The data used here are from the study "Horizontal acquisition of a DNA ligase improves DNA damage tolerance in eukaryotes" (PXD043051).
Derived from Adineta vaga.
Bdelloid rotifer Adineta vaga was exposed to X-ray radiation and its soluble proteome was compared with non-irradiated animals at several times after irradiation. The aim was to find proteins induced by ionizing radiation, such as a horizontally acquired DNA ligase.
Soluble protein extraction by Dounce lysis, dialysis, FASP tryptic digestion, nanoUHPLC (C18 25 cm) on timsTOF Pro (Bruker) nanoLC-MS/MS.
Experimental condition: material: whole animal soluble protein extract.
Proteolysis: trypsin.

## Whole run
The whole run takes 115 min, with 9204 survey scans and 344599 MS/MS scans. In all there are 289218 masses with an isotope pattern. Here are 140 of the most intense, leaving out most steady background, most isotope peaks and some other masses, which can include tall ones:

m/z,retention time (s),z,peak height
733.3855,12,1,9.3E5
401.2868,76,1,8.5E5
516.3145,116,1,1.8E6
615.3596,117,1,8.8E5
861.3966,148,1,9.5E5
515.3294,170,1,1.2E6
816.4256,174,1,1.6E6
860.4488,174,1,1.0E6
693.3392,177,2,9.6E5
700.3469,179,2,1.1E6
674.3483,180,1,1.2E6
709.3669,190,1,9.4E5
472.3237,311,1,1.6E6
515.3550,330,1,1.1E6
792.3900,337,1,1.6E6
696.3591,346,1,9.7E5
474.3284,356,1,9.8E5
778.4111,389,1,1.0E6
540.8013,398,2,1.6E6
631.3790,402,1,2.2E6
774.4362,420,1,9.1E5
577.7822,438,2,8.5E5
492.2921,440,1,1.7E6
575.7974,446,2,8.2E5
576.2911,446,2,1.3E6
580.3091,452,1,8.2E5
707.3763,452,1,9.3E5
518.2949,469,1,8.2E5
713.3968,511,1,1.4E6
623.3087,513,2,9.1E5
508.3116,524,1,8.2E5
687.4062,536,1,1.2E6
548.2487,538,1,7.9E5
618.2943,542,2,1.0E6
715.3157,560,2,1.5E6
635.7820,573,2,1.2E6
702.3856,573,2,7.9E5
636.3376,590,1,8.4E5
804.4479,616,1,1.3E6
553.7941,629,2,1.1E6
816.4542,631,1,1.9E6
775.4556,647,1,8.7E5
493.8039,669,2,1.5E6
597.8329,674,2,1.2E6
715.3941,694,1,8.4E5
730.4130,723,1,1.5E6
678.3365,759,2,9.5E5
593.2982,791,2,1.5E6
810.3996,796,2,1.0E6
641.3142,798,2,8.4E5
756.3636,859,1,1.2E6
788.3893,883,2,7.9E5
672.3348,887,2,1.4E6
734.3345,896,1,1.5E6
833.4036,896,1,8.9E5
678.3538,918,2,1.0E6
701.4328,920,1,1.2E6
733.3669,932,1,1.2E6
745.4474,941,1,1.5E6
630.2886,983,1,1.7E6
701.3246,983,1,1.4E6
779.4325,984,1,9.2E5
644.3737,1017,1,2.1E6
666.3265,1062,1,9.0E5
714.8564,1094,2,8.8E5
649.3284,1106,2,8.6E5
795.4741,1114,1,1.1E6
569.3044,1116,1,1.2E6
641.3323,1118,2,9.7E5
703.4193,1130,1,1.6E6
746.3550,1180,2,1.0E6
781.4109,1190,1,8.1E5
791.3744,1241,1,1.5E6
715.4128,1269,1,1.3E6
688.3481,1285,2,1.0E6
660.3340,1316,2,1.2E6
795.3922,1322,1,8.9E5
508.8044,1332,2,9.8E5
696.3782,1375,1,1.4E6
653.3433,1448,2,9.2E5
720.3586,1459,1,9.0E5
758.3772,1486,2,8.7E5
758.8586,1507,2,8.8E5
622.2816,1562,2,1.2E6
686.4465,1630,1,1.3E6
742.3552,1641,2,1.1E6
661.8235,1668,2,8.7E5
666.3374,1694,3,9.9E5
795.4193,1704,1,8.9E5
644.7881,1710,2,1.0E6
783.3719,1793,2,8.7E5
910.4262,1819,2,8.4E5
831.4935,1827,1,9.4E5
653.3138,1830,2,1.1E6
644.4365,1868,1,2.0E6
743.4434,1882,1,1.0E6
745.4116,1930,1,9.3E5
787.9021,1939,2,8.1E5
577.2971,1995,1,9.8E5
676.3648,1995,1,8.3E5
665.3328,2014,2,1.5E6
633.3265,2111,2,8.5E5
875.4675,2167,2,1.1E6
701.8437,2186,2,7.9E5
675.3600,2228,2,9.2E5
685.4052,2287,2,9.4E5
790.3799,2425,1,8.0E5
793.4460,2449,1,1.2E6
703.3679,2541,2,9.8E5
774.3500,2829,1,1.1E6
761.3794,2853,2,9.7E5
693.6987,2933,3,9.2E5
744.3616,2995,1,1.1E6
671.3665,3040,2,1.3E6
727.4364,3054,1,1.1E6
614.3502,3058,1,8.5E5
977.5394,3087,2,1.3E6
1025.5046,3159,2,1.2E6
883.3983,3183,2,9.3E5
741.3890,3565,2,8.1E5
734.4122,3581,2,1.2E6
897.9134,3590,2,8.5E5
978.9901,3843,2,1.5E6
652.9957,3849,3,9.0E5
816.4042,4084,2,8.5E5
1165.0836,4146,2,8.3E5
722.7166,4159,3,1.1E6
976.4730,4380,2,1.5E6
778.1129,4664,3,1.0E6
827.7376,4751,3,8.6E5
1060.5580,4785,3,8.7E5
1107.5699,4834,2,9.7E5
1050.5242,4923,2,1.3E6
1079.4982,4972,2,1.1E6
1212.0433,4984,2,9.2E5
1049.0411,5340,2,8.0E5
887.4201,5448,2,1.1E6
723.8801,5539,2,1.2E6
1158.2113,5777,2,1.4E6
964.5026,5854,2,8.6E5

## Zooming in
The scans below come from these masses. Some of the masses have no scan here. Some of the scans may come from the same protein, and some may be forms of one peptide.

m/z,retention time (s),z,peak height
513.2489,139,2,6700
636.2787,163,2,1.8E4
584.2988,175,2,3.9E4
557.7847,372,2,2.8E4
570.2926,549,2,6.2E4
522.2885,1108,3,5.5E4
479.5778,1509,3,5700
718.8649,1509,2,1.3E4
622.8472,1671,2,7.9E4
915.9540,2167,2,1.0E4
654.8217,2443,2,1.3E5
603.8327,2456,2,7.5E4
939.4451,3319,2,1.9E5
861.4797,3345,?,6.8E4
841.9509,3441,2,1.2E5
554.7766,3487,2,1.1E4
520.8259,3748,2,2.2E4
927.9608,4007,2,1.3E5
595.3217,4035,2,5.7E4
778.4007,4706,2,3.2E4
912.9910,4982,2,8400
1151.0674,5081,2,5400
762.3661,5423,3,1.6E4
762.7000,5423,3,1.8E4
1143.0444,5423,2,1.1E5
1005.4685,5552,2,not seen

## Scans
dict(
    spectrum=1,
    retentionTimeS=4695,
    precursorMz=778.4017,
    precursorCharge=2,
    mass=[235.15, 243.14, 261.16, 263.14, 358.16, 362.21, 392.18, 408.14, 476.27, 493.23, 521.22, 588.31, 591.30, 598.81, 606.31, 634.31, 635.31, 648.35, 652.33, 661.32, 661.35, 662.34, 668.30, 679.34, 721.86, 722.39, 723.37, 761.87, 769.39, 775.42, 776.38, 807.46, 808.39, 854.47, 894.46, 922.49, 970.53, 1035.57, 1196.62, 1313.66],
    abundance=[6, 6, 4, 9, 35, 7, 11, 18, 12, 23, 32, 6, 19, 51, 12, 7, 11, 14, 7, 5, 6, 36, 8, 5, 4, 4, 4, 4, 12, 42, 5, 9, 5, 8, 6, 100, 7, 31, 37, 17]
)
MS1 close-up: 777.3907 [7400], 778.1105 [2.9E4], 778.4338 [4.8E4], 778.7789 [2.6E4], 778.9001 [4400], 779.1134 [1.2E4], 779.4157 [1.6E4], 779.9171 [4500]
Interpreted peaks: b2 = 243.14; internal IF = 261.16; b3 = 358.16; internal DYI = 392.18; internal EDY = 408.14; y4 = 476.27; a4 = 493.23; b4 = 521.22; y5 = 591.30; a5 = 606.31; b5 = 634.31; y6 = 662.34; y12^2+ = 721.86; parent-H2O^2+ = 769.39; y7 = 775.42; b7 = 894.46; y8 = 922.49; y9 = 1035.57; y11 = 1313.66
Sequence: IEDYIFLADTIDK
Confidence: confident

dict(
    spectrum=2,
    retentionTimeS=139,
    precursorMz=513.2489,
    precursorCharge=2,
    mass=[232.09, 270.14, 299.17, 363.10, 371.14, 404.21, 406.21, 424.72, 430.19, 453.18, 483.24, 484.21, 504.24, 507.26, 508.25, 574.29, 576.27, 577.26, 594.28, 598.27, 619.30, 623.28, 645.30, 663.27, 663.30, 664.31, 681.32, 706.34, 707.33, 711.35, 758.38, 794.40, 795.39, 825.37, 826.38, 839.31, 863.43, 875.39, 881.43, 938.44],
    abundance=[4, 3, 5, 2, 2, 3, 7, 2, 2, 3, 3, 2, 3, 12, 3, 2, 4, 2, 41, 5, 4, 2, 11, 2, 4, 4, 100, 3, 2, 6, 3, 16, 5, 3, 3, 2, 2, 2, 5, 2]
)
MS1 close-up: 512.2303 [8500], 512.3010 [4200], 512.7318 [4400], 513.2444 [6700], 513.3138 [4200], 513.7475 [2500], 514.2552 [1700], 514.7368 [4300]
Interpreted peaks: b3 = 232.09; y4 = 406.21; parent-H2O^2+ = 504.24; y5 = 507.26; y6-H2O = 576.27; y6-NH3 = 577.26; y6 = 594.28; y7-H2O = 663.30; y7 = 681.32; b8 = 707.33; y8 = 794.40; y9-H2O = 863.43; y9 = 881.43; y10 = 938.44
Sequence: SGSLSSTSSGR
Confidence: confident
Likely co-fragmented peptide: EADLDGNHR, 2+, precursor 513.74. Ions: y4 = 483.24; y5 = 598.27; y6 = 711.35; y7 = 826.38

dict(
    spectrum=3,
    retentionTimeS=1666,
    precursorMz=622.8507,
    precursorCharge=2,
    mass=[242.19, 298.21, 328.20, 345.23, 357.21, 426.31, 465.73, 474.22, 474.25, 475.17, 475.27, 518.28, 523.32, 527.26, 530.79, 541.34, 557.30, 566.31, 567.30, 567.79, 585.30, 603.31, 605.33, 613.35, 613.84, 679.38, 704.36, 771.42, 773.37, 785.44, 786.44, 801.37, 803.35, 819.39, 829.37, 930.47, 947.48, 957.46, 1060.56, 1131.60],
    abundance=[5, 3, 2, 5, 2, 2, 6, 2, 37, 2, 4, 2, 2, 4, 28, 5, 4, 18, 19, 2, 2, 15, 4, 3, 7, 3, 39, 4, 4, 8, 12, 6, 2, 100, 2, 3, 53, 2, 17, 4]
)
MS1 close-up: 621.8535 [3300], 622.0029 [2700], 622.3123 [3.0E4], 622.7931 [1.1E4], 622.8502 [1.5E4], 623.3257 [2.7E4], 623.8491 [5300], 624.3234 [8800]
Interpreted peaks: internal LK = 242.19; b3 = 298.21; y3-NH3 = 328.20; y3 = 345.23; b4 = 426.31; y8-NH3^2+ = 465.73; internal KDSE[Methyl] = 474.22; y8^2+ = 474.25; internal DSE[Methyl]E = 475.17; b5-H2O = 523.32; y9^2+ = 530.79; b5 = 541.34; y10-H2O^2+ = 557.30; y10^2+ = 566.31; parent-H2O^2+ = 613.84; y6 = 704.36; b7 = 771.42; y7-H2O = 801.37; y7 = 819.39; y8-NH3 = 930.47; y8 = 947.48; y9 = 1060.56; y10 = 1131.60
Sequence: LALKDSE[Methyl]EGIR
Confidence: unlikely

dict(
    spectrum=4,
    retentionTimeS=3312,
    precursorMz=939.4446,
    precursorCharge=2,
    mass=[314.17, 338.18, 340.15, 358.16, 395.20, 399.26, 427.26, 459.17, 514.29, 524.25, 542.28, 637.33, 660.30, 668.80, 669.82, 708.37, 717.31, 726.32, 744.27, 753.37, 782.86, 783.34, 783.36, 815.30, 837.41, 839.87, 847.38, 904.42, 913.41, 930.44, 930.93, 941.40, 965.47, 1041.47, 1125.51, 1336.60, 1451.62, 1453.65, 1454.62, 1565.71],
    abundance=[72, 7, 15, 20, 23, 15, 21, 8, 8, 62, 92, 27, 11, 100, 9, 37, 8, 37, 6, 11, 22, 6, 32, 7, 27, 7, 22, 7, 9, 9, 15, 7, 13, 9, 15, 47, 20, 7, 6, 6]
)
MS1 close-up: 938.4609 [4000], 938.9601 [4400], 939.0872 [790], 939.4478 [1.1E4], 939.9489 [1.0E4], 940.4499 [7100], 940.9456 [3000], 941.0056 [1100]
Interpreted peaks: b3 = 314.17; y2 = 338.18; internal EID-H2O = 340.15; internal EID = 358.16; y3 = 395.20; a4 = 399.26; b4 = 427.26; a5 = 514.29; y4 = 524.25; b5 = 542.28; y5 = 637.33; y11-NH3^2+ = 660.30; y11^2+ = 668.80; y6 = 708.37; y12-H2O^2+ = 717.31; y12^2+ = 726.32; b7 = 753.37; y13^2+ = 782.86; y13^2+ 13C = 783.36; y7 = 837.41; y14^2+ = 847.38; b8 = 913.41; parent-H2O^2+ = 930.44; parent-NH3^2+ = 930.93; y8 = 965.47; b9 = 1041.47; y9 = 1125.51; y11 = 1336.60; y12 = 1451.62
Sequence: ALEIDPNC[Carbamidomethyl]QEAIEGYR
Confidence: confident

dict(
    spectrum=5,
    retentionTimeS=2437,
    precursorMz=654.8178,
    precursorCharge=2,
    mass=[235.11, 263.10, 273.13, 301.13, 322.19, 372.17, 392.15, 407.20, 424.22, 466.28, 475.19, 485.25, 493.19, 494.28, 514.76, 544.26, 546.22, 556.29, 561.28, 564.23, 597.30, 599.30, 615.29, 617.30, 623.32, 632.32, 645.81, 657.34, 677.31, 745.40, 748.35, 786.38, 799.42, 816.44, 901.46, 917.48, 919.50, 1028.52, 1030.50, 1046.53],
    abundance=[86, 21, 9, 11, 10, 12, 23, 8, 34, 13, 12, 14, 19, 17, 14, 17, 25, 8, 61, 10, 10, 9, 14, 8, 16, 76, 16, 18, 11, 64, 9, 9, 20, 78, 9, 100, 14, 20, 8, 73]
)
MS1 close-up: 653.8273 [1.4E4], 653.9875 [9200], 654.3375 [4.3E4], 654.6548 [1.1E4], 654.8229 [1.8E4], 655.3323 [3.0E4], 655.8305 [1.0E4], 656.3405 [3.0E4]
Interpreted peaks: a2 = 235.11; b2 = 263.10; internal HY-CO = 273.13; internal HY = 301.13; internal LAH = 322.19; internal AHY = 372.17; b3 = 392.15; y3-NH3 = 407.20; y3 = 424.22; b4-H2O = 475.19; internal LAHY = 485.25; b4 = 493.19; y9-H2O^2+ = 514.76; y4-NH3 = 544.26; b5-H2O = 546.22; y4 = 561.28; b5 = 564.23; y10^2+ = 597.30; y5-NH3 = 615.29; y5 = 632.32; parent-H2O^2+ = 645.81; b6 = 677.31; y6 = 745.40; b7 = 748.35; y7-NH3 = 799.42; y7 = 816.44; y8 = 917.48; y9-H2O = 1028.52; y9 = 1046.53
Sequence: DFETALAHYNK
Confidence: confident

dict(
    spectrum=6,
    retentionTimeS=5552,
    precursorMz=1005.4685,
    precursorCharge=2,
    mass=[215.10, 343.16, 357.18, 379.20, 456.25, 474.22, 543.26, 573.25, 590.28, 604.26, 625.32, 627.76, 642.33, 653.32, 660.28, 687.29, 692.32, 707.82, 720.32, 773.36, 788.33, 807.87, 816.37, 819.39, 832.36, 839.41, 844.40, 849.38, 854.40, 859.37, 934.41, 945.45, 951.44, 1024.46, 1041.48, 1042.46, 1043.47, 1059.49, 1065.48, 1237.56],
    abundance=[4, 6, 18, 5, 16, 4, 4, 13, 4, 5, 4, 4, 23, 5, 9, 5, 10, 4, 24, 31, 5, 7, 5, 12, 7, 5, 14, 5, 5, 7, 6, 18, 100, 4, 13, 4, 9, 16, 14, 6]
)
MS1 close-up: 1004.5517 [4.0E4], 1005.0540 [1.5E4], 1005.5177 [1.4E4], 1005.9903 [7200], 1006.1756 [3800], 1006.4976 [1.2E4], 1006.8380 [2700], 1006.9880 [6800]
Interpreted peaks: y2-NH3 = 215.10; internal NEV = 343.16; b3 = 357.18; y3 = 379.20; b4 = 456.25; internal PPC[Carbamidomethyl]FA = 573.25; b5 = 642.33; internal PPC[Carbamidomethyl]FAF = 720.32; b6 = 773.36; b7 = 844.40; y7 = 854.40; y8-NH3 = 934.41; b8 = 945.45; y8 = 951.44; b9-H2O = 1041.48; b9-NH3 = 1042.46; b9 = 1059.49; y9 = 1065.48; y11 = 1237.56
Sequence: INEVWMATNPPC[Carbamidomethyl]FAFVN
Confidence: confident

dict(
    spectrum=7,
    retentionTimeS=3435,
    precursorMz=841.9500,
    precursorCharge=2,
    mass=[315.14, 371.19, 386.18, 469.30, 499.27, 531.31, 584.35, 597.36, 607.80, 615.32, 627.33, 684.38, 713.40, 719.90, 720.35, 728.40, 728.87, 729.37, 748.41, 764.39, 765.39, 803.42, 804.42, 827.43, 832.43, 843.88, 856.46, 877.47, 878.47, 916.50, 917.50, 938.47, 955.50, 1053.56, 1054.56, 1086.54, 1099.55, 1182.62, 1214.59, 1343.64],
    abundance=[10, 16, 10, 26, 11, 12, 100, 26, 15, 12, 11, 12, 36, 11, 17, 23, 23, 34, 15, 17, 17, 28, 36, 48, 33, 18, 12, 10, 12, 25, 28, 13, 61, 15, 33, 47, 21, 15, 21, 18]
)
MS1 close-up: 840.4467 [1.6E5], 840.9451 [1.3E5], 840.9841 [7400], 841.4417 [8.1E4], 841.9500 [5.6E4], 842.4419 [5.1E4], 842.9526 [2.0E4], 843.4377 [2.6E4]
Interpreted peaks: internal LEQ = 371.19; b4 = 469.30; y5 = 584.35; b5 = 597.36; y10^2+ = 607.80; y6 = 713.40; y12-NH3^2+ = 720.35; b6 = 728.40; y12^2+ = 728.87; y12^2+ 13C = 729.37; y7 = 827.43; b7 = 856.46; y8-NH3 = 938.47; y8 = 955.50; y9 = 1086.54; b9 = 1099.55; y10 = 1214.59; y11 = 1343.64
Sequence: LILEQMQNEPQALR
Confidence: confident

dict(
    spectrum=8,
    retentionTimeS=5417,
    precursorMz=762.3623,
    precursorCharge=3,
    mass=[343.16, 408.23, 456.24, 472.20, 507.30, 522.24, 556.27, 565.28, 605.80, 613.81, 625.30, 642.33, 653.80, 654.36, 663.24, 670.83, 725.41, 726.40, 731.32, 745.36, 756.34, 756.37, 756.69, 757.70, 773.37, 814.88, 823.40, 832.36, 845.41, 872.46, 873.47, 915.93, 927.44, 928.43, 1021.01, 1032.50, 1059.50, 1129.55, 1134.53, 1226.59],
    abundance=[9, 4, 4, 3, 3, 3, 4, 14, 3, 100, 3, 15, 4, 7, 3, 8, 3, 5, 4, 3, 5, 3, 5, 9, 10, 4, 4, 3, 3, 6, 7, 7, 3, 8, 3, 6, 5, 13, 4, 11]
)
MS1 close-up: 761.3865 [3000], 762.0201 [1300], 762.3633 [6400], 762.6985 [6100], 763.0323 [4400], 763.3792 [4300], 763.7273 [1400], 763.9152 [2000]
Compared with scan 6, the neutral mass is about 275.14 Da heavier. Recurring here: scan 6's b4, b5, b6 and b9. Moved by the same mass: that scan's y7 to 1129.55 (y9 here), y8 to 1226.59 (y10 here).
Interpreted peaks: internal NEV = 343.16; y3 = 408.23; b4 = 456.24; y4 = 507.30; y9^2+ = 565.28; y10^2+ = 613.81; b5-NH3 = 625.30; b5 = 642.33; y5 = 654.36; y11^2+ = 670.83; y6 = 725.41; b6-NH3 = 756.34; parent-H2O^3+ = 756.37; parent-NH3^3+ = 756.69; b6 = 773.37; y7 = 872.46; y7 13C = 873.47; b8-H2O = 927.44; b8-NH3 = 928.43; y8 = 1032.50; b9 = 1059.50; y9 = 1129.55; y10 = 1226.59
Sequence: INEVWMATNPPC[Carbamidomethyl]FAFVNFK
Confidence: probable

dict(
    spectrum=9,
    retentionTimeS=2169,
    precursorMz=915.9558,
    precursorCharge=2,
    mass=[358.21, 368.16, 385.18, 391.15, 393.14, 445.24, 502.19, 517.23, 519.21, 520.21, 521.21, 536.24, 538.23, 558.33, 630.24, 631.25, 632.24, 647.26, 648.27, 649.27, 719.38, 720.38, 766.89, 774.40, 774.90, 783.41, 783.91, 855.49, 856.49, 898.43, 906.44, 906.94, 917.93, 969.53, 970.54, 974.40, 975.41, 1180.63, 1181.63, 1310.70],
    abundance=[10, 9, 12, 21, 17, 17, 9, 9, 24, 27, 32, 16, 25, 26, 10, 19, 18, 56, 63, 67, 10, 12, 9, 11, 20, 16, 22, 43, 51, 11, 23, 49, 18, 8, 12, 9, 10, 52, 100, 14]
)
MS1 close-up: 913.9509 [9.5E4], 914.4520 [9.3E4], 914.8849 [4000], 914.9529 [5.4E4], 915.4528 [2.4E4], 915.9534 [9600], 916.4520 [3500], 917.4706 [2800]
Interpreted peaks: y3 = 358.21; b3 = 391.15; y4 = 445.24; b4-NH3 = 502.19; b4 = 519.21; b4 13C = 520.21; y5 = 558.33; y13^2+ = 719.38; y14-H2O^2+ = 774.40; y14-NH3^2+ = 774.90; y14^2+ = 783.41; y14^2+ 13C = 783.91
Sequence: MMQQNPNNAQLLSNPK isolated at M+3
Confidence: likely

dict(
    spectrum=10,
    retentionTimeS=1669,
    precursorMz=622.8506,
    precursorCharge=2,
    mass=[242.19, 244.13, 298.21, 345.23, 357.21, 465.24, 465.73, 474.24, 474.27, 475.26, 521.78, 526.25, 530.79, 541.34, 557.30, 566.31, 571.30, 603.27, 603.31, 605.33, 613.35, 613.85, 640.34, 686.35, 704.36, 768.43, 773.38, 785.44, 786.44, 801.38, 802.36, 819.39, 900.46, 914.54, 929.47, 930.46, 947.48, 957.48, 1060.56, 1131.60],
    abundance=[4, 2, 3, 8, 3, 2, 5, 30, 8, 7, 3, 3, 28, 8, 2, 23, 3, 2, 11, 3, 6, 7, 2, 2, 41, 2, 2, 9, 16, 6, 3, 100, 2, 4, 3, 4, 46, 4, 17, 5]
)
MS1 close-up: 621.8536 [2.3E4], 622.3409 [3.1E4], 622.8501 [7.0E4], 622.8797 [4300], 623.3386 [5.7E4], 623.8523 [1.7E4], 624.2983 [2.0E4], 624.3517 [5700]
Interpreted peaks: internal LK = 242.19; internal KD = 244.13; b3 = 298.21; y3 = 345.23; internal LKD = 357.21; y8-H2O^2+ = 465.24; y8-NH3^2+ = 465.73; y8^2+ = 474.24; y4 = 474.27; y9-H2O^2+ = 521.78; y9^2+ = 530.79; b5 = 541.34; y10-H2O^2+ = 557.30; y10^2+ = 566.31; parent-H2O^2+ = 613.85; y6-H2O = 686.35; y6 = 704.36; y7-H2O = 801.38; y7-NH3 = 802.36; y7 = 819.39; b8 = 900.46; y8-H2O = 929.47; y8-NH3 = 930.46; y8 = 947.48; b9 = 957.48; y9 = 1060.56; y10 = 1131.60
Sequence: LALKDSE[Methyl]EGIR
Confidence: possible

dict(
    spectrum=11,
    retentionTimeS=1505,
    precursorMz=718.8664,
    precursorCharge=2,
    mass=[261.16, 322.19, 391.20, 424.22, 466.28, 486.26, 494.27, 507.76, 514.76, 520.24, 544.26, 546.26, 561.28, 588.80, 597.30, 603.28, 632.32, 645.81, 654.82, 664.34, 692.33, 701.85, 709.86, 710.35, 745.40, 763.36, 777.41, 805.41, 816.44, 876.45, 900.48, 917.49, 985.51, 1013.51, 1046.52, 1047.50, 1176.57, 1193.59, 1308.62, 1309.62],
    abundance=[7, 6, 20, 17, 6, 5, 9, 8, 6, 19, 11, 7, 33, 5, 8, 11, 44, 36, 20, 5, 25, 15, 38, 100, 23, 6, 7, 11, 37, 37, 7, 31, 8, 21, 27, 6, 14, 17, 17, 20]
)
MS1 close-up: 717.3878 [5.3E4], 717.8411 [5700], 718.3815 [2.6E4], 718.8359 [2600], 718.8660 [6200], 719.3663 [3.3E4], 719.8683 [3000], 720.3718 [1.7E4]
Compared with scan 5, this peptide measures about 128.10 Da heavier. Shared peaks include scan 5's y3, y4, y5, y6, y7, y8, y9 and y10^2+. Moved by the same mass: scan 5's b2 to 391.20 (b3 here), b3 to 520.24 (b4 here), b5 to 692.33 (b6 here), b6 to 805.41 (b7 here), b7 to 876.45 (b8 here).
Interpreted peaks: y2 = 261.16; internal LAH = 322.19; b3 = 391.20; y3 = 424.22; y9-H2O^2+ = 514.76; b4 = 520.24; y4-NH3 = 544.26; y4 = 561.28; b10^2+ = 588.80; y10^2+ = 597.30; b5-H2O = 603.28; y5 = 632.32; b11^2+ = 645.81; y11^2+ = 654.82; a6 = 664.34; b6 = 692.33; parent-H2O^2+ = 709.86; parent-NH3^2+ = 710.35; y6 = 745.40; a7 = 777.41; b7 = 805.41; y7 = 816.44; b8 = 876.45; y8 = 917.49; a9 = 985.51; b9 = 1013.51; y9 = 1046.52; b10 = 1176.57; y10 = 1193.59; y11 = 1308.62; y11 13C = 1309.62
Sequence: KDFETALAHYNK
Confidence: confident

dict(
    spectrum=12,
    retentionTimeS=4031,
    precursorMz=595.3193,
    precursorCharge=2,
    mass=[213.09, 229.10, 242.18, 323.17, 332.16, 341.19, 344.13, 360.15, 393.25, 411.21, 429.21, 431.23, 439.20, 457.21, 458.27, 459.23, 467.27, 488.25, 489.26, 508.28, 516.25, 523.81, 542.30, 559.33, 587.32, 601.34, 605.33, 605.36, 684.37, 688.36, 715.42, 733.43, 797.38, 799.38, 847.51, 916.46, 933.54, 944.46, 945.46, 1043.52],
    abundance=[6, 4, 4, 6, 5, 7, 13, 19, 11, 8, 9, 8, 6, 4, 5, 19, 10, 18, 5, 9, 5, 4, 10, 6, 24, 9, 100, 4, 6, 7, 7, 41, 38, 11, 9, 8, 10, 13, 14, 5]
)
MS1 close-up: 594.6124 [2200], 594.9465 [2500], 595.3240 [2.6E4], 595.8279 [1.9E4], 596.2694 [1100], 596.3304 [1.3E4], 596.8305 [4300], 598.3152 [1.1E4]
Interpreted peaks: internal PD = 213.09; a2 = 229.10; internal LK = 242.18; internal KPD = 341.19; b3 = 344.13; internal PDF = 360.15; y3 = 393.25; b4-H2O = 439.20; b4 = 457.21; y8-H2O^2+ = 458.27; internal PDFV = 459.23; y8^2+ = 467.27; internal KPDF = 488.25; y4 = 508.28; y9^2+ = 523.81; y5-H2O = 587.32; y5 = 605.33; y6-H2O = 715.42; y6 = 733.43; b7 = 797.38; a8 = 916.46; y8 = 933.54; b8 = 944.46; b8 13C = 945.46; b9 = 1043.52
Sequence: C[Pyro-carbamidomethyl]ISLKPDFVK
Confidence: probable

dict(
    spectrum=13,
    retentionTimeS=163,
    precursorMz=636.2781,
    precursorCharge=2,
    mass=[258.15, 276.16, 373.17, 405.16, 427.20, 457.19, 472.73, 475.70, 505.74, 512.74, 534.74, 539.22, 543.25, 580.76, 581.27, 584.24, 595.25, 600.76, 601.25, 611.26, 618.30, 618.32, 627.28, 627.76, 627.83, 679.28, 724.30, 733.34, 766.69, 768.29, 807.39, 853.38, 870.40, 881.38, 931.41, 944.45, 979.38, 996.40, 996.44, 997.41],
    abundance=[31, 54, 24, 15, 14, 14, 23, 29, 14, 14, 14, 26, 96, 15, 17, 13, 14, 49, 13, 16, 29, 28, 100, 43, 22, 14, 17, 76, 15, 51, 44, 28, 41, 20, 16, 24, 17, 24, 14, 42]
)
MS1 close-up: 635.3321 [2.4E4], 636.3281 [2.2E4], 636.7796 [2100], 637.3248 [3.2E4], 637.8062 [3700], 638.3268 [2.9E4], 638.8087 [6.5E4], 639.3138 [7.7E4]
Interpreted peaks: y2-H2O = 258.15; y2 = 276.16; y3-H2O = 373.17; y10-NH3^2+ = 534.74; b5 = 539.22; y10^2+ = 543.25; y11^2+ = 600.76; y6 = 618.32; parent-H2O^2+ = 627.28; parent-NH3^2+ = 627.76; y7 = 733.34; b8 = 768.29; y8-NH3 = 853.38; y8 = 870.40; b9 = 881.38; b10-NH3 = 979.38; b10 = 996.40
Sequence: ADTNHDGGIDEK
Confidence: confident

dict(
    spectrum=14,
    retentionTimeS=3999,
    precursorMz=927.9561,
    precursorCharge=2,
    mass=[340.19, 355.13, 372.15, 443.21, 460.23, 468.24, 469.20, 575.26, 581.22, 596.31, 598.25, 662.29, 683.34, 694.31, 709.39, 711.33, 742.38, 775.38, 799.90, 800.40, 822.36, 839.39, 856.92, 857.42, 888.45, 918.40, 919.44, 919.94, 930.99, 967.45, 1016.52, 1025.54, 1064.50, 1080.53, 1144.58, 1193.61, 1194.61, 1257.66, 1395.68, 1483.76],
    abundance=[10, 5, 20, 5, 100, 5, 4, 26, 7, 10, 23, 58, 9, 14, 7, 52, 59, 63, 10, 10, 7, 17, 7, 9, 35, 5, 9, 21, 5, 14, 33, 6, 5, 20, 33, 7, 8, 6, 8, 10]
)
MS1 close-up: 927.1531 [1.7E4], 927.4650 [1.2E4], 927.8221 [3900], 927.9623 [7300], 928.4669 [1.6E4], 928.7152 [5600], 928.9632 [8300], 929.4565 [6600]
Interpreted peaks: internal PEI = 340.19; b4-NH3 = 355.13; b4 = 372.15; y4-NH3 = 443.21; y4 = 460.23; b5 = 469.20; y5 = 575.26; b6-NH3 = 581.22; b6 = 598.25; y6 = 662.29; a7 = 683.34; b7-NH3 = 694.31; internal PEIQQI = 709.39; b7 = 711.33; y13^2+ = 742.38; y7 = 775.38; y14^2+ = 799.90; y14^2+ 13C = 800.40; b8-NH3 = 822.36; b8 = 839.39; y15^2+ = 856.92; y15^2+ 13C = 857.42; y8 = 888.45; parent-NH3^2+ = 919.44; b9 = 967.45; y9 = 1016.52; b10 = 1080.53; y10 = 1144.58; b11 = 1193.61; b11 13C = 1194.61; y11 = 1257.66; b13 = 1395.68; y13 = 1483.76
Sequence: AANDPEIQQILSDPGMR
Confidence: confident

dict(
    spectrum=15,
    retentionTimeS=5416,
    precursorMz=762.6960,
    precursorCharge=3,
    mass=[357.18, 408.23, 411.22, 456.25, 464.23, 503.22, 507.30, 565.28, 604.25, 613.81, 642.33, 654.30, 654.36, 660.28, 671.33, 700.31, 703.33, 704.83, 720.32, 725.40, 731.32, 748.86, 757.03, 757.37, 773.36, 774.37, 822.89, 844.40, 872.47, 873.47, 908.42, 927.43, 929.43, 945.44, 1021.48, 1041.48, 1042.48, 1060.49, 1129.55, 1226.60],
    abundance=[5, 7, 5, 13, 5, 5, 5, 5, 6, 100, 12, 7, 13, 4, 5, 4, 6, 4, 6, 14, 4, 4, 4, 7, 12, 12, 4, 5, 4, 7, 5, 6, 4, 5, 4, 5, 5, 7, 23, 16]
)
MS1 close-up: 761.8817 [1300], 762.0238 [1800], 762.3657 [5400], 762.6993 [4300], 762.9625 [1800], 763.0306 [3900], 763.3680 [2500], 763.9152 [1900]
Relative to scan 8, the neutral mass is about 1.00 Da heavier. The peaks in common include scan 8's y4, y5, y6, y7, y9, y9^2+, y10 and y10^2+. Shifted by that mass, divided by the ion's charge: scan 8's b9 to 1060.49, y11^2+ to 671.33.
Interpreted peaks: b3 = 357.18; y3 = 408.23; b4 = 456.25; y4 = 507.30; y9^2+ = 565.28; y10^2+ = 613.81; b5 = 642.33; y5 = 654.36; y11^2+ = 671.33; internal PPC[Carbamidomethyl]FAF = 720.32; y6 = 725.40; y13-NH3^2+ = 748.86; parent-NH3^3+ = 757.03; y13^2+ = 757.37; b6 = 773.36; y14^2+ = 822.89; b7 = 844.40; y7 = 872.47; b8-H2O = 927.43; b8 = 945.44; y17-NH3^2+ = 1021.48; b9-H2O = 1042.48; b9 = 1060.49; y9 = 1129.55; y10 = 1226.60
Sequence: INEVWMATN[Deamidated]PPC[Carbamidomethyl]FAFVNFK
Confidence: confident

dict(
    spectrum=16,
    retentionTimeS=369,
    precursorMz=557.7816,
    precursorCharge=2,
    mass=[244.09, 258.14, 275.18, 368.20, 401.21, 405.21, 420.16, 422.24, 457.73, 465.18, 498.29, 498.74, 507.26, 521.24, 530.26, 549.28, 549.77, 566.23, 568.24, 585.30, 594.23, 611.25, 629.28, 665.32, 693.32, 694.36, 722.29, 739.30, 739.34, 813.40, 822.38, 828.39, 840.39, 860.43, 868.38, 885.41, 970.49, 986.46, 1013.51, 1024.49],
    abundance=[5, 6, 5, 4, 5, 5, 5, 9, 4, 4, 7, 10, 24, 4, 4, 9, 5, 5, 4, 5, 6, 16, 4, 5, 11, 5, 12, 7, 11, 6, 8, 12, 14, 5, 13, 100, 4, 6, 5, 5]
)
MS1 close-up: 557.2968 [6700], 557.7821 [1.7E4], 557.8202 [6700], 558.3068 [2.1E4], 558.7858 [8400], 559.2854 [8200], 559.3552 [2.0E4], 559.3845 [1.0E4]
Interpreted peaks: internal NE = 244.09; y2-NH3 = 258.14; y2 = 275.18; b4 = 401.21; y3-NH3 = 405.21; y3 = 422.24; y8-NH3^2+ = 498.74; y8^2+ = 507.26; b5 = 530.26; internal EYFQ = 568.24; y4 = 585.30; a6 = 665.32; b6 = 693.32; b7-H2O = 822.38; y6 = 828.39; b7 = 840.39; y7-NH3 = 868.38; y7 = 885.41; y8 = 1013.51
Sequence: TKGNEYFQK
Confidence: confident

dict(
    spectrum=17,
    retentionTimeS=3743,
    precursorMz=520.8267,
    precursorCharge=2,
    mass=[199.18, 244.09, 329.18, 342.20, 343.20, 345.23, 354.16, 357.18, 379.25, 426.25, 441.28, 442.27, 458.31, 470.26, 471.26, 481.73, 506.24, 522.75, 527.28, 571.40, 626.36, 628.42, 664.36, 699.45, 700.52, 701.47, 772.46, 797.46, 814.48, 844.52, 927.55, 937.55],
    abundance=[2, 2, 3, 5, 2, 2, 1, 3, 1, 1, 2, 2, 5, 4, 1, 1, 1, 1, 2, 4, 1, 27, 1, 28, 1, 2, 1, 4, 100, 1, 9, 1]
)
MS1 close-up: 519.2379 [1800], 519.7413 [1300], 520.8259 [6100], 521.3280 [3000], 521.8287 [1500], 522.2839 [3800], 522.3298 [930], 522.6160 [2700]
Interpreted peaks: a2 = 199.18; internal DAG = 244.09; b3 = 342.20; y3 = 345.23; y4-NH3 = 441.28; y4 = 458.31; b5 = 470.26; y5 = 571.40; y6 = 628.42; y7 = 699.45; y8-NH3 = 797.46; y8 = 814.48; y9 = 927.55
Sequence: LIDAGIIGIR
Confidence: confident

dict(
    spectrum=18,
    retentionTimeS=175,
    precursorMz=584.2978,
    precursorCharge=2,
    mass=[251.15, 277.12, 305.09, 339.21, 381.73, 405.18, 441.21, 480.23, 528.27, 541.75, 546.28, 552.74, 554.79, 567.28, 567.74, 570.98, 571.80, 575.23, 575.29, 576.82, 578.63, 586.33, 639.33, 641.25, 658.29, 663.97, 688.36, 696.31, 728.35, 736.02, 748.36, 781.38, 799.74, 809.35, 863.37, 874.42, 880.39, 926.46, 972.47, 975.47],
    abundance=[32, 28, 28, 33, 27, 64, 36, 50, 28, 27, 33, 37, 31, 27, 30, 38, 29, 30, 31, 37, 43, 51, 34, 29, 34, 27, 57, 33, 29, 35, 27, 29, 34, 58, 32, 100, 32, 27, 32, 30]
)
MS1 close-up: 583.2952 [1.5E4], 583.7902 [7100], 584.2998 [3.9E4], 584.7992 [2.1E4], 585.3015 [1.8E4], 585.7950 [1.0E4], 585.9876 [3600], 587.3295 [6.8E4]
Interpreted peaks: b7^2+ = 405.18; b4 = 480.23; parent-H2O^2+ = 575.29; y6 = 688.36; b7 = 809.35; b8-NH3 = 863.37; y8 = 874.42; b8 = 880.39; b9-H2O = 975.47
Sequence: HRADAEEAIR
Confidence: probable

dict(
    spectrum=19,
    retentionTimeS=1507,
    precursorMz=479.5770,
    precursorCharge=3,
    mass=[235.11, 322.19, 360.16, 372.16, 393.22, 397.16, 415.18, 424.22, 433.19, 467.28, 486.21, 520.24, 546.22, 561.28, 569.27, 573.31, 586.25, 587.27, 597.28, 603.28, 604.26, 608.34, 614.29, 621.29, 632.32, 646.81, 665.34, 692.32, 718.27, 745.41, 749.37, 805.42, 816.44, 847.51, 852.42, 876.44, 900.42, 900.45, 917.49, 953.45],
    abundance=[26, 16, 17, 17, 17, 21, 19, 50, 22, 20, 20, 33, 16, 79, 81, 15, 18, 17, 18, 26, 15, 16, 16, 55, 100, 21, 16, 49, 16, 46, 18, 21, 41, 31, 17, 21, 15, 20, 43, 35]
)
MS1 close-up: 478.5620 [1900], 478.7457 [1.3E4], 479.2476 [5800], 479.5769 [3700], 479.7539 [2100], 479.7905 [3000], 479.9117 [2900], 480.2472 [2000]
The same neutral mass as scan 11, at another charge and at about the same time. The peaks in common include scan 11's b7, b8, y3, y4, y5, y6, y7 and y8.
Interpreted peaks: internal LAH = 322.19; internal AHY = 372.16; y3 = 424.22; internal AHYN = 486.21; b4 = 520.24; y4 = 561.28; b5-H2O = 603.28; b5-NH3 = 604.26; b5 = 621.29; y5 = 632.32; b6 = 692.32; y6 = 745.41; b7 = 805.42; y7 = 816.44; b8 = 876.44; y8-NH3 = 900.45; y8 = 917.49
Sequence: KDFETALAHYNK
Confidence: confident

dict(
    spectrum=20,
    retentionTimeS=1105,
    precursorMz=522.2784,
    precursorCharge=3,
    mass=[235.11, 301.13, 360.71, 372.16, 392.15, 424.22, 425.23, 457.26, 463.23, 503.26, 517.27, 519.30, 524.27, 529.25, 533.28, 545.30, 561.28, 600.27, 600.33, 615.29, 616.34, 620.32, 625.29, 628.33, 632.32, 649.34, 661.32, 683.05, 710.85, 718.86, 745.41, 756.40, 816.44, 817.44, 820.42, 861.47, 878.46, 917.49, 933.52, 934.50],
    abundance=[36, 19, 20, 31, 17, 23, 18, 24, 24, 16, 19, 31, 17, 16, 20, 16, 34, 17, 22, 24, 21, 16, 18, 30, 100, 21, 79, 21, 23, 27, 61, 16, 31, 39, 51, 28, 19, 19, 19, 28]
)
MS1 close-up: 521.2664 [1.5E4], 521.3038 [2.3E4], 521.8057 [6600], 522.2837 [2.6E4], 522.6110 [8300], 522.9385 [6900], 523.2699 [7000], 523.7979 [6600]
Relative to scan 11, the neutral mass is about 128.10 Da heavier. Recurring here: that scan's y3, y4, y5, y6, y7 and y8. Shifted by that mass, divided by the ion's charge: that scan's b3 to 519.30 (b4 here), b6 to 820.42 (b7 here), b7 to 933.52 (b8 here), y11^2+ to 718.86 (y12^2+ here).
Interpreted peaks: internal DFE = 392.15; y3 = 424.22; b4 = 519.30; y4 = 561.28; y5-NH3 = 615.29; y5 = 632.32; y12^2+ = 718.86; y6 = 745.41; y7 = 816.44; b7 = 820.42; y8 = 917.49; b8 = 933.52
Sequence: KKDFETALAHYNK
Confidence: confident

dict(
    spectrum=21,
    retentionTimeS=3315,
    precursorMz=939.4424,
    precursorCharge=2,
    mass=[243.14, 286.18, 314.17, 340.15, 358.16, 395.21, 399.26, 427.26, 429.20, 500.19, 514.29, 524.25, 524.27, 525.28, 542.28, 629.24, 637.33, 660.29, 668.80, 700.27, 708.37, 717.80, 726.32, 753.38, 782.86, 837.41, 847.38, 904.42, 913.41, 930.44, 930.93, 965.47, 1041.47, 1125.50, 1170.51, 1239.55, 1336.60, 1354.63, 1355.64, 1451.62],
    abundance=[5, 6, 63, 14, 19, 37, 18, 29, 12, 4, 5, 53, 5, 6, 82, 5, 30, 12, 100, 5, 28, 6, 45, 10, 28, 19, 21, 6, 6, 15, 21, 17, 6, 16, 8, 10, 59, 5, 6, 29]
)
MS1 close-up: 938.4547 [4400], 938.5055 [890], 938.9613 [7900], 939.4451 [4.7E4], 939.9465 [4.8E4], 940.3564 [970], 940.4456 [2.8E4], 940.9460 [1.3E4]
Same precursor as scan 4 and at about the same time. Shared peaks include that scan's y8, y9, y11, y11^2+, y12, y12^2+, y13^2+ and y14^2+.
Interpreted peaks: internal LE = 243.14; a3 = 286.18; b3 = 314.17; internal EID-H2O = 340.15; internal EID = 358.16; y3 = 395.21; a4 = 399.26; b4 = 427.26; internal PNC[Carbamidomethyl]Q = 500.19; a5 = 514.29; y4 = 524.25; b5-H2O = 524.27; b5 = 542.28; internal PNC[Carbamidomethyl]QE = 629.24; y5 = 637.33; y11-NH3^2+ = 660.29; y11^2+ = 668.80; internal PNC[Carbamidomethyl]QEA = 700.27; y6 = 708.37; y12-NH3^2+ = 717.80; y12^2+ = 726.32; b7 = 753.38; y13^2+ = 782.86; y7 = 837.41; y14^2+ = 847.38; b8 = 913.41; parent-H2O^2+ = 930.44; parent-NH3^2+ = 930.93; y8 = 965.47; b9 = 1041.47; y9 = 1125.50; b10 = 1170.51; y10 = 1239.55; y11 = 1336.60; b12 = 1354.63; b12 13C = 1355.64; y12 = 1451.62
Sequence: ALEIDPNC[Carbamidomethyl]QEAIEGYR
Confidence: confident

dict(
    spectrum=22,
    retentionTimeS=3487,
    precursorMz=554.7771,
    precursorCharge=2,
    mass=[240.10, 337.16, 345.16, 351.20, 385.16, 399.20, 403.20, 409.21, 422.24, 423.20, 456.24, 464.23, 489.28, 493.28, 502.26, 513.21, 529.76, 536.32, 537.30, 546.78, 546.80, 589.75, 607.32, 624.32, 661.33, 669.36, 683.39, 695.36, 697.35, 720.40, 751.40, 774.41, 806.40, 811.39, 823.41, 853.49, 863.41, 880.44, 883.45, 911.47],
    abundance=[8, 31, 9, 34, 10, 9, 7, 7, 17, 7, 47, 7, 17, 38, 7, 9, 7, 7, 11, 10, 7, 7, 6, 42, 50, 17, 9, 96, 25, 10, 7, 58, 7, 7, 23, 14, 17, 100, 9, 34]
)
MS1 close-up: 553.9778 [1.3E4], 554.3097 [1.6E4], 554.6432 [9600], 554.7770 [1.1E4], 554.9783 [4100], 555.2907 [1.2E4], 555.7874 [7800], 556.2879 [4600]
Interpreted peaks: internal AMAA = 345.16; y3 = 351.20; y4 = 422.24; y5 = 493.28; y6 = 624.32; y7 = 695.36; y8-NH3 = 806.40; y8 = 823.41; y9-NH3 = 863.41; y9 = 880.44
Sequence: DLGQAMAAFGK
Confidence: confident

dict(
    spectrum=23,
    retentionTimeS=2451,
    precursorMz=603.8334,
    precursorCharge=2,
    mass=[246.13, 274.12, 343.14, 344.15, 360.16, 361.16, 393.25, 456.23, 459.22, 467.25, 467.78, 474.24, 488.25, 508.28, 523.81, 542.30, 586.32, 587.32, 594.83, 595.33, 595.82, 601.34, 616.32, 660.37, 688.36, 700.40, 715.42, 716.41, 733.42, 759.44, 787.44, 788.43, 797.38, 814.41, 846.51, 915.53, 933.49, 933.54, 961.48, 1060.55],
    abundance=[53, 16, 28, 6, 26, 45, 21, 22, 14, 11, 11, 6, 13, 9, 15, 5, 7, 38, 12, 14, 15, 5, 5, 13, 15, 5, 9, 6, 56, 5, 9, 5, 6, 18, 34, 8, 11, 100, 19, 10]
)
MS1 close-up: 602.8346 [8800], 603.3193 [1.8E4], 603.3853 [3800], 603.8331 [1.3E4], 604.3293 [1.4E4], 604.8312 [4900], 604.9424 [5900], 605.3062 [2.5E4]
Against scan 12, this peptide measures about 17.03 Da heavier. Recurring here: scan 12's y3, y4, y6, y8 and y9^2+. Moved by the same mass: scan 12's b3 to 361.16, b4 to 474.24, b7 to 814.41, b8 to 961.48, b9 to 1060.55.
Interpreted peaks: a2 = 246.13; b2 = 274.12; b3-H2O = 343.14; internal PDF = 360.16; b3 = 361.16; y3 = 393.25; b4-H2O = 456.23; internal PDFV = 459.22; b4 = 474.24; internal KPDF = 488.25; y4 = 508.28; y9^2+ = 523.81; y5-H2O = 587.32; parent-H2O^2+ = 594.83; parent-NH3^2+ = 595.33; parent-NH3^2+ 13C = 595.82; y6-H2O = 715.42; y6-NH3 = 716.41; y6 = 733.42; b7-NH3 = 797.38; b7 = 814.41; y7 = 846.51; y8-H2O = 915.53; a8 = 933.49; y8 = 933.54; b8 = 961.48; b9 = 1060.55
Sequence: C[Carbamidomethyl]ISLKPDFVK
Confidence: confident

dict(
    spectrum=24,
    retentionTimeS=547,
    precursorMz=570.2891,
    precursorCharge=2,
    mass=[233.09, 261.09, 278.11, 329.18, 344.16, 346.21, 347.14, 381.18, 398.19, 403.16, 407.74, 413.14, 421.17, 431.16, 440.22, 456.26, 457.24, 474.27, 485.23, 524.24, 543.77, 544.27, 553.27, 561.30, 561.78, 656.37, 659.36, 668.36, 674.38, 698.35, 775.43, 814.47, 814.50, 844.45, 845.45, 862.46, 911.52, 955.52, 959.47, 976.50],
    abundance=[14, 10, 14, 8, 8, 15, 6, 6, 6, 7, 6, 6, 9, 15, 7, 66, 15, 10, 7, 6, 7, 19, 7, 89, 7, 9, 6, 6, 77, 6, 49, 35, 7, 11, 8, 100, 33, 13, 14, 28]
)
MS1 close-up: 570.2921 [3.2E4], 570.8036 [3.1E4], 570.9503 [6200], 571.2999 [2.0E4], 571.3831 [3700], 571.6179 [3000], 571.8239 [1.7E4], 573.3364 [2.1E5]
Interpreted peaks: b2-NH3 = 261.09; b2 = 278.11; y3-NH3 = 329.18; y3 = 346.21; b3-H2O = 347.14; y4-NH3 = 457.24; y4 = 474.27; y5-NH3 = 544.27; y5 = 561.30; parent-NH3^2+ = 561.78; y6-H2O = 656.37; y6 = 674.38; y7 = 775.43; y8-H2O = 844.45; y8 = 862.46; y9-NH3 = 959.47; y9 = 976.50
Sequence: YNSTISQQAK
Confidence: confident

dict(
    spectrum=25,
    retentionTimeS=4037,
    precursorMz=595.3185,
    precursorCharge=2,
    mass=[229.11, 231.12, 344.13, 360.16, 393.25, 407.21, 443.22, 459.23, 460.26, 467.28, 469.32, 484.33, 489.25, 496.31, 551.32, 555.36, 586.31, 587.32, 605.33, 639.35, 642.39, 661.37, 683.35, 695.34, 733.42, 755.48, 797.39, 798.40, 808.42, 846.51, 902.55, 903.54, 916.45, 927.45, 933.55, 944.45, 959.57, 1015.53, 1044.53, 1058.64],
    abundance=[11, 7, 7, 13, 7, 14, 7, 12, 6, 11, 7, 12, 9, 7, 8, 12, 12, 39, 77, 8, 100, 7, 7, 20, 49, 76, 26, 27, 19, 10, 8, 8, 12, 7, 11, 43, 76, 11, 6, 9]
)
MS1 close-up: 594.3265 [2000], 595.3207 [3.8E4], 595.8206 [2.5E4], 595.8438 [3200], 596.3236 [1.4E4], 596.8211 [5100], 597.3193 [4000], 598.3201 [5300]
The same precursor as scan 12 and at about the same time. The peaks in common include scan 12's b3, b7, b8, y3, y5, y6, y8 and y8^2+.
Interpreted peaks: b3 = 344.13; internal PDF = 360.16; y3 = 393.25; internal PDFV = 459.23; y8^2+ = 467.28; parent-H2O^2+ = 586.31; y5-H2O = 587.32; y5 = 605.33; y6 = 733.42; b7 = 797.39; y7 = 846.51; y8 = 933.55; b8 = 944.45
Sequence: C[Pyro-carbamidomethyl]ISLKPDFVK
Confidence: likely

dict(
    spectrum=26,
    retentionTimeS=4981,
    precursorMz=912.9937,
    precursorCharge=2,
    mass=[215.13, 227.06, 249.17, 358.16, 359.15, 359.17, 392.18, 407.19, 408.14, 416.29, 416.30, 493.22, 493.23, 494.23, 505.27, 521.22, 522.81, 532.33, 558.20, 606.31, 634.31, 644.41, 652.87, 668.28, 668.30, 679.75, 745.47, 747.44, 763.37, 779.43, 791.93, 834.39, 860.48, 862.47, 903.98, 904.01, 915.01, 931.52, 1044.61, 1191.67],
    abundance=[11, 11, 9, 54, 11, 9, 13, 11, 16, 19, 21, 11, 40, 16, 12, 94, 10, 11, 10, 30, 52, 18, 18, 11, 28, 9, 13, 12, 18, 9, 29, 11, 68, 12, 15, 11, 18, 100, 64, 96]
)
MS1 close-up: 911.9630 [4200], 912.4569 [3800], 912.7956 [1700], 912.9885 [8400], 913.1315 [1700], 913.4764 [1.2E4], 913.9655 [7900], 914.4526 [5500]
Compared with scan 1, the neutral mass is about 269.18 Da heavier. Recurring here: that scan's b3, b4 and b5. Shifted by that mass: scan 1's y4 to 745.47 (y6 here), y5 to 860.48 (y7 here), y6 to 931.52 (y8 here), y7 to 1044.61 (y9 here), y8 to 1191.67 (y10 here).
Interpreted peaks: b3 = 358.16; internal DYI = 392.18; internal EDY = 408.14; y3 = 416.30; b4 = 521.22; y9^2+ = 522.81; a5 = 606.31; b5 = 634.31; y5 = 644.41; y11^2+ = 652.87; y6 = 745.47; b6-H2O = 763.37; y13^2+ = 791.93; y7 = 860.48; parent-H2O^2+ = 903.98; y8 = 931.52; y9 = 1044.61; y10 = 1191.67
Sequence: IEDYIFLADTIDKLR
Confidence: confident

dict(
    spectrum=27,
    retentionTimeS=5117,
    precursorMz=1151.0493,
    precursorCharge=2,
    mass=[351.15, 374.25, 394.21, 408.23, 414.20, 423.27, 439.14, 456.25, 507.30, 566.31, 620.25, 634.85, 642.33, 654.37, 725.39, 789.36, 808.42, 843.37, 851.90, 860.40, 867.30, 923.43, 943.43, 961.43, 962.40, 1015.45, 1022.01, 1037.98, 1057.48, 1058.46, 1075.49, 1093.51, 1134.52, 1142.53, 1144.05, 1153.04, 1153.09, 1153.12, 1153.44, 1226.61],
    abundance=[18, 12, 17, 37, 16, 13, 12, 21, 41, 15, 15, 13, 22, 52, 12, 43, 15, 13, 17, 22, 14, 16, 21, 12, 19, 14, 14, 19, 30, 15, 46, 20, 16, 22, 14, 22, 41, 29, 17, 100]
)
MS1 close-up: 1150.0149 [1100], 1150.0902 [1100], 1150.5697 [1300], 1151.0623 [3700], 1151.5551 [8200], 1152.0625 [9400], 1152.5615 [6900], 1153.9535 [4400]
Compared with scan 8, the neutral mass is about 16.02 Da heavier. The peaks in common include that scan's b4, b5, y3, y4, y5 and y10.
Interpreted peaks: y3 = 408.23; b4 = 456.25; y4 = 507.30; b5 = 642.33; y5 = 654.37; b6 = 789.36; b7-NH3 = 843.37; b7 = 860.40; y15^2+ = 923.43; b8-H2O = 943.43; b8 = 961.43; b9-H2O = 1057.48; b9-NH3 = 1058.46; b9 = 1075.49; parent-NH3^2+ = 1142.53; y10 = 1226.61
Sequence: INEVWM[Oxidation]ATNPPC[Carbamidomethyl]FAFVNFK
Confidence: confident

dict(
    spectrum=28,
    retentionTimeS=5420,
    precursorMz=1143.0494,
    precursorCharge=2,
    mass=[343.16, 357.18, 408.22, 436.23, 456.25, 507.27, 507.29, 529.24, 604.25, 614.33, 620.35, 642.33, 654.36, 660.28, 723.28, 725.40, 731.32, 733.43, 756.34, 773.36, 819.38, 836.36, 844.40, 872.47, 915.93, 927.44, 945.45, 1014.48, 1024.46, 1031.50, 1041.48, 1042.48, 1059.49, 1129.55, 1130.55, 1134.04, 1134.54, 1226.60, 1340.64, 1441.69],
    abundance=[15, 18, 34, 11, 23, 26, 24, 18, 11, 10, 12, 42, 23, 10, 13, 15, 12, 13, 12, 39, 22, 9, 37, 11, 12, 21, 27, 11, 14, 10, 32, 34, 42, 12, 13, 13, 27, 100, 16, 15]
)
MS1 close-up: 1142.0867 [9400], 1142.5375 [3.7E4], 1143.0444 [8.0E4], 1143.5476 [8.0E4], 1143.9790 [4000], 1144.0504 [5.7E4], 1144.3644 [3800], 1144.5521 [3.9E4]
The same neutral mass as scan 8, in a different charge state and at about the same time. The peaks in common include that scan's b9, y3, y4, y5, y6, y7, y9 and y10.
Interpreted peaks: internal NEV = 343.16; b3 = 357.18; y3 = 408.22; b4 = 456.25; y4 = 507.29; internal NEVW = 529.24; a5 = 614.33; b5 = 642.33; y5 = 654.36; y6 = 725.40; b6-NH3 = 756.34; b6 = 773.36; b7 = 844.40; y7 = 872.47; b8-H2O = 927.44; b8 = 945.45; a9 = 1031.50; b9-H2O = 1041.48; b9-NH3 = 1042.48; b9 = 1059.49; y9 = 1129.55; y9 13C = 1130.55; parent-H2O^2+ = 1134.04; parent-NH3^2+ = 1134.54; y10 = 1226.60; y11 = 1340.64; y12 = 1441.69
Sequence: INEVWMATNPPC[Carbamidomethyl]FAFVNFK
Confidence: confident
Likely co-fragmented peptide: DGC[Carbamidomethyl]LNYIEENDEVLIAGFGR, 2+, precursor 1142.53. Ions: y4 = 436.23; y5 = 507.27; y6 = 620.35; b6 = 723.28; y7 = 733.43; b7 = 836.36

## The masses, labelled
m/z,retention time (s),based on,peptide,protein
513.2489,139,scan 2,SGSLSSTSSGR,RRM domain-containing protein (A0A813MP01)
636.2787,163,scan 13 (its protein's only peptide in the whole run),ADTNHDGGIDEK,EF-hand domain-containing protein (A0A816D7B5) (rests on one peptide)
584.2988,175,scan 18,HRADAEEAIR,RRM domain-containing protein (A0A813MP01)
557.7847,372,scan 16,TKGNEYFQK,a variant or close relative of Stress-induced-phosphoprotein 1 (A0A813YE91)
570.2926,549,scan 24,YNSTISQQAK,Aminotransferase class V domain-containing protein (A0A814WSK9)
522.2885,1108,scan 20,KKDFETALAHYNK,Stress-induced-phosphoprotein 1 (A0A813YE91)
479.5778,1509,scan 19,KDFETALAHYNK,Stress-induced-phosphoprotein 1 (A0A813YE91)
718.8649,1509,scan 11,KDFETALAHYNK,Stress-induced-phosphoprotein 1 (A0A813YE91)
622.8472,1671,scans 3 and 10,LALKDSE[Methyl]EGIR (uncertain),"Stress-induced-phosphoprotein 1 (A0A813YE91), if the peptide is right"
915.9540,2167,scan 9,MMQQNPNNAQLLSNPK isolated at M+3 (uncertain),"a variant or close relative of Stress-induced-phosphoprotein 1 (A0A813YE91), if the peptide is right"
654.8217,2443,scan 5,DFETALAHYNK,Stress-induced-phosphoprotein 1 (A0A813YE91)
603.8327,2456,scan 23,C[Carbamidomethyl]ISLKPDFVK,a variant or close relative of Stress-induced-phosphoprotein 1 (A0A813YE91)
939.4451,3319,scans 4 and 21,ALEIDPNC[Carbamidomethyl]QEAIEGYR,Stress-induced-phosphoprotein 1 (A0A813YE91)
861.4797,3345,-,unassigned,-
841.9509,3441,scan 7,LILEQMQNEPQALR,Stress-induced-phosphoprotein 1 (A0A813YE91)
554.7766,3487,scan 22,DLGQAMAAFGK,Stress-induced-phosphoprotein 1 (A0A813YE91)
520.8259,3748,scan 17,LIDAGIIGIR,Stress-induced-phosphoprotein 1 (A0A813YE91)
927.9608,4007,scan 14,AANDPEIQQILSDPGMR,Stress-induced-phosphoprotein 1 (A0A813YE91)
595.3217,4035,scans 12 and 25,C[Pyro-carbamidomethyl]ISLKPDFVK,a variant or close relative of Stress-induced-phosphoprotein 1 (A0A813YE91)
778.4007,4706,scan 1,IEDYIFLADTIDK,Aminotransferase class V domain-containing protein (A0A814WSK9)
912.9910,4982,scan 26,IEDYIFLADTIDKLR,Aminotransferase class V domain-containing protein (A0A814WSK9)
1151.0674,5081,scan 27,INEVWM[Oxidation]ATNPPC[Carbamidomethyl]FAFVNFK,RRM domain-containing protein (A0A813MP01)
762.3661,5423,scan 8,INEVWMATNPPC[Carbamidomethyl]FAFVNFK,RRM domain-containing protein (A0A813MP01)
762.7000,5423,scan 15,INEVWMATN[Deamidated]PPC[Carbamidomethyl]FAFVNFK,RRM domain-containing protein (A0A813MP01)
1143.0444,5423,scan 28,INEVWMATNPPC[Carbamidomethyl]FAFVNFK,RRM domain-containing protein (A0A813MP01)
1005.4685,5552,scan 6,INEVWMATNPPC[Carbamidomethyl]FAFVN,RRM domain-containing protein (A0A813MP01)

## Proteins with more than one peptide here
- Scans 1, 24 and 26: 3 peptides of Aminotransferase class V domain-containing protein (XAT740_LOCUS24038, A0A814WSK9, Adineta ricciae). These scans cover residues 361-370 and 448-462 of its 463 residues.
- Scans 2, 6, 8, 15, 18, 27 and 28: 4 peptides of RRM domain-containing protein (EDS130_LOCUS573, A0A813MP01, Adineta ricciae). These scans cover residues 93-103 and 142-170 of its 296 residues.
- Scans 4, 5, 7, 11, 12, 14, 16, 17, 19, 20, 21, 22 and 23: 10 peptides of Stress-induced-phosphoprotein 1 (EDS130_LOCUS8886, A0A813YE91, Adineta ricciae) or of its close relatives. Scans 3, 9, 10 and 25 may belong here too.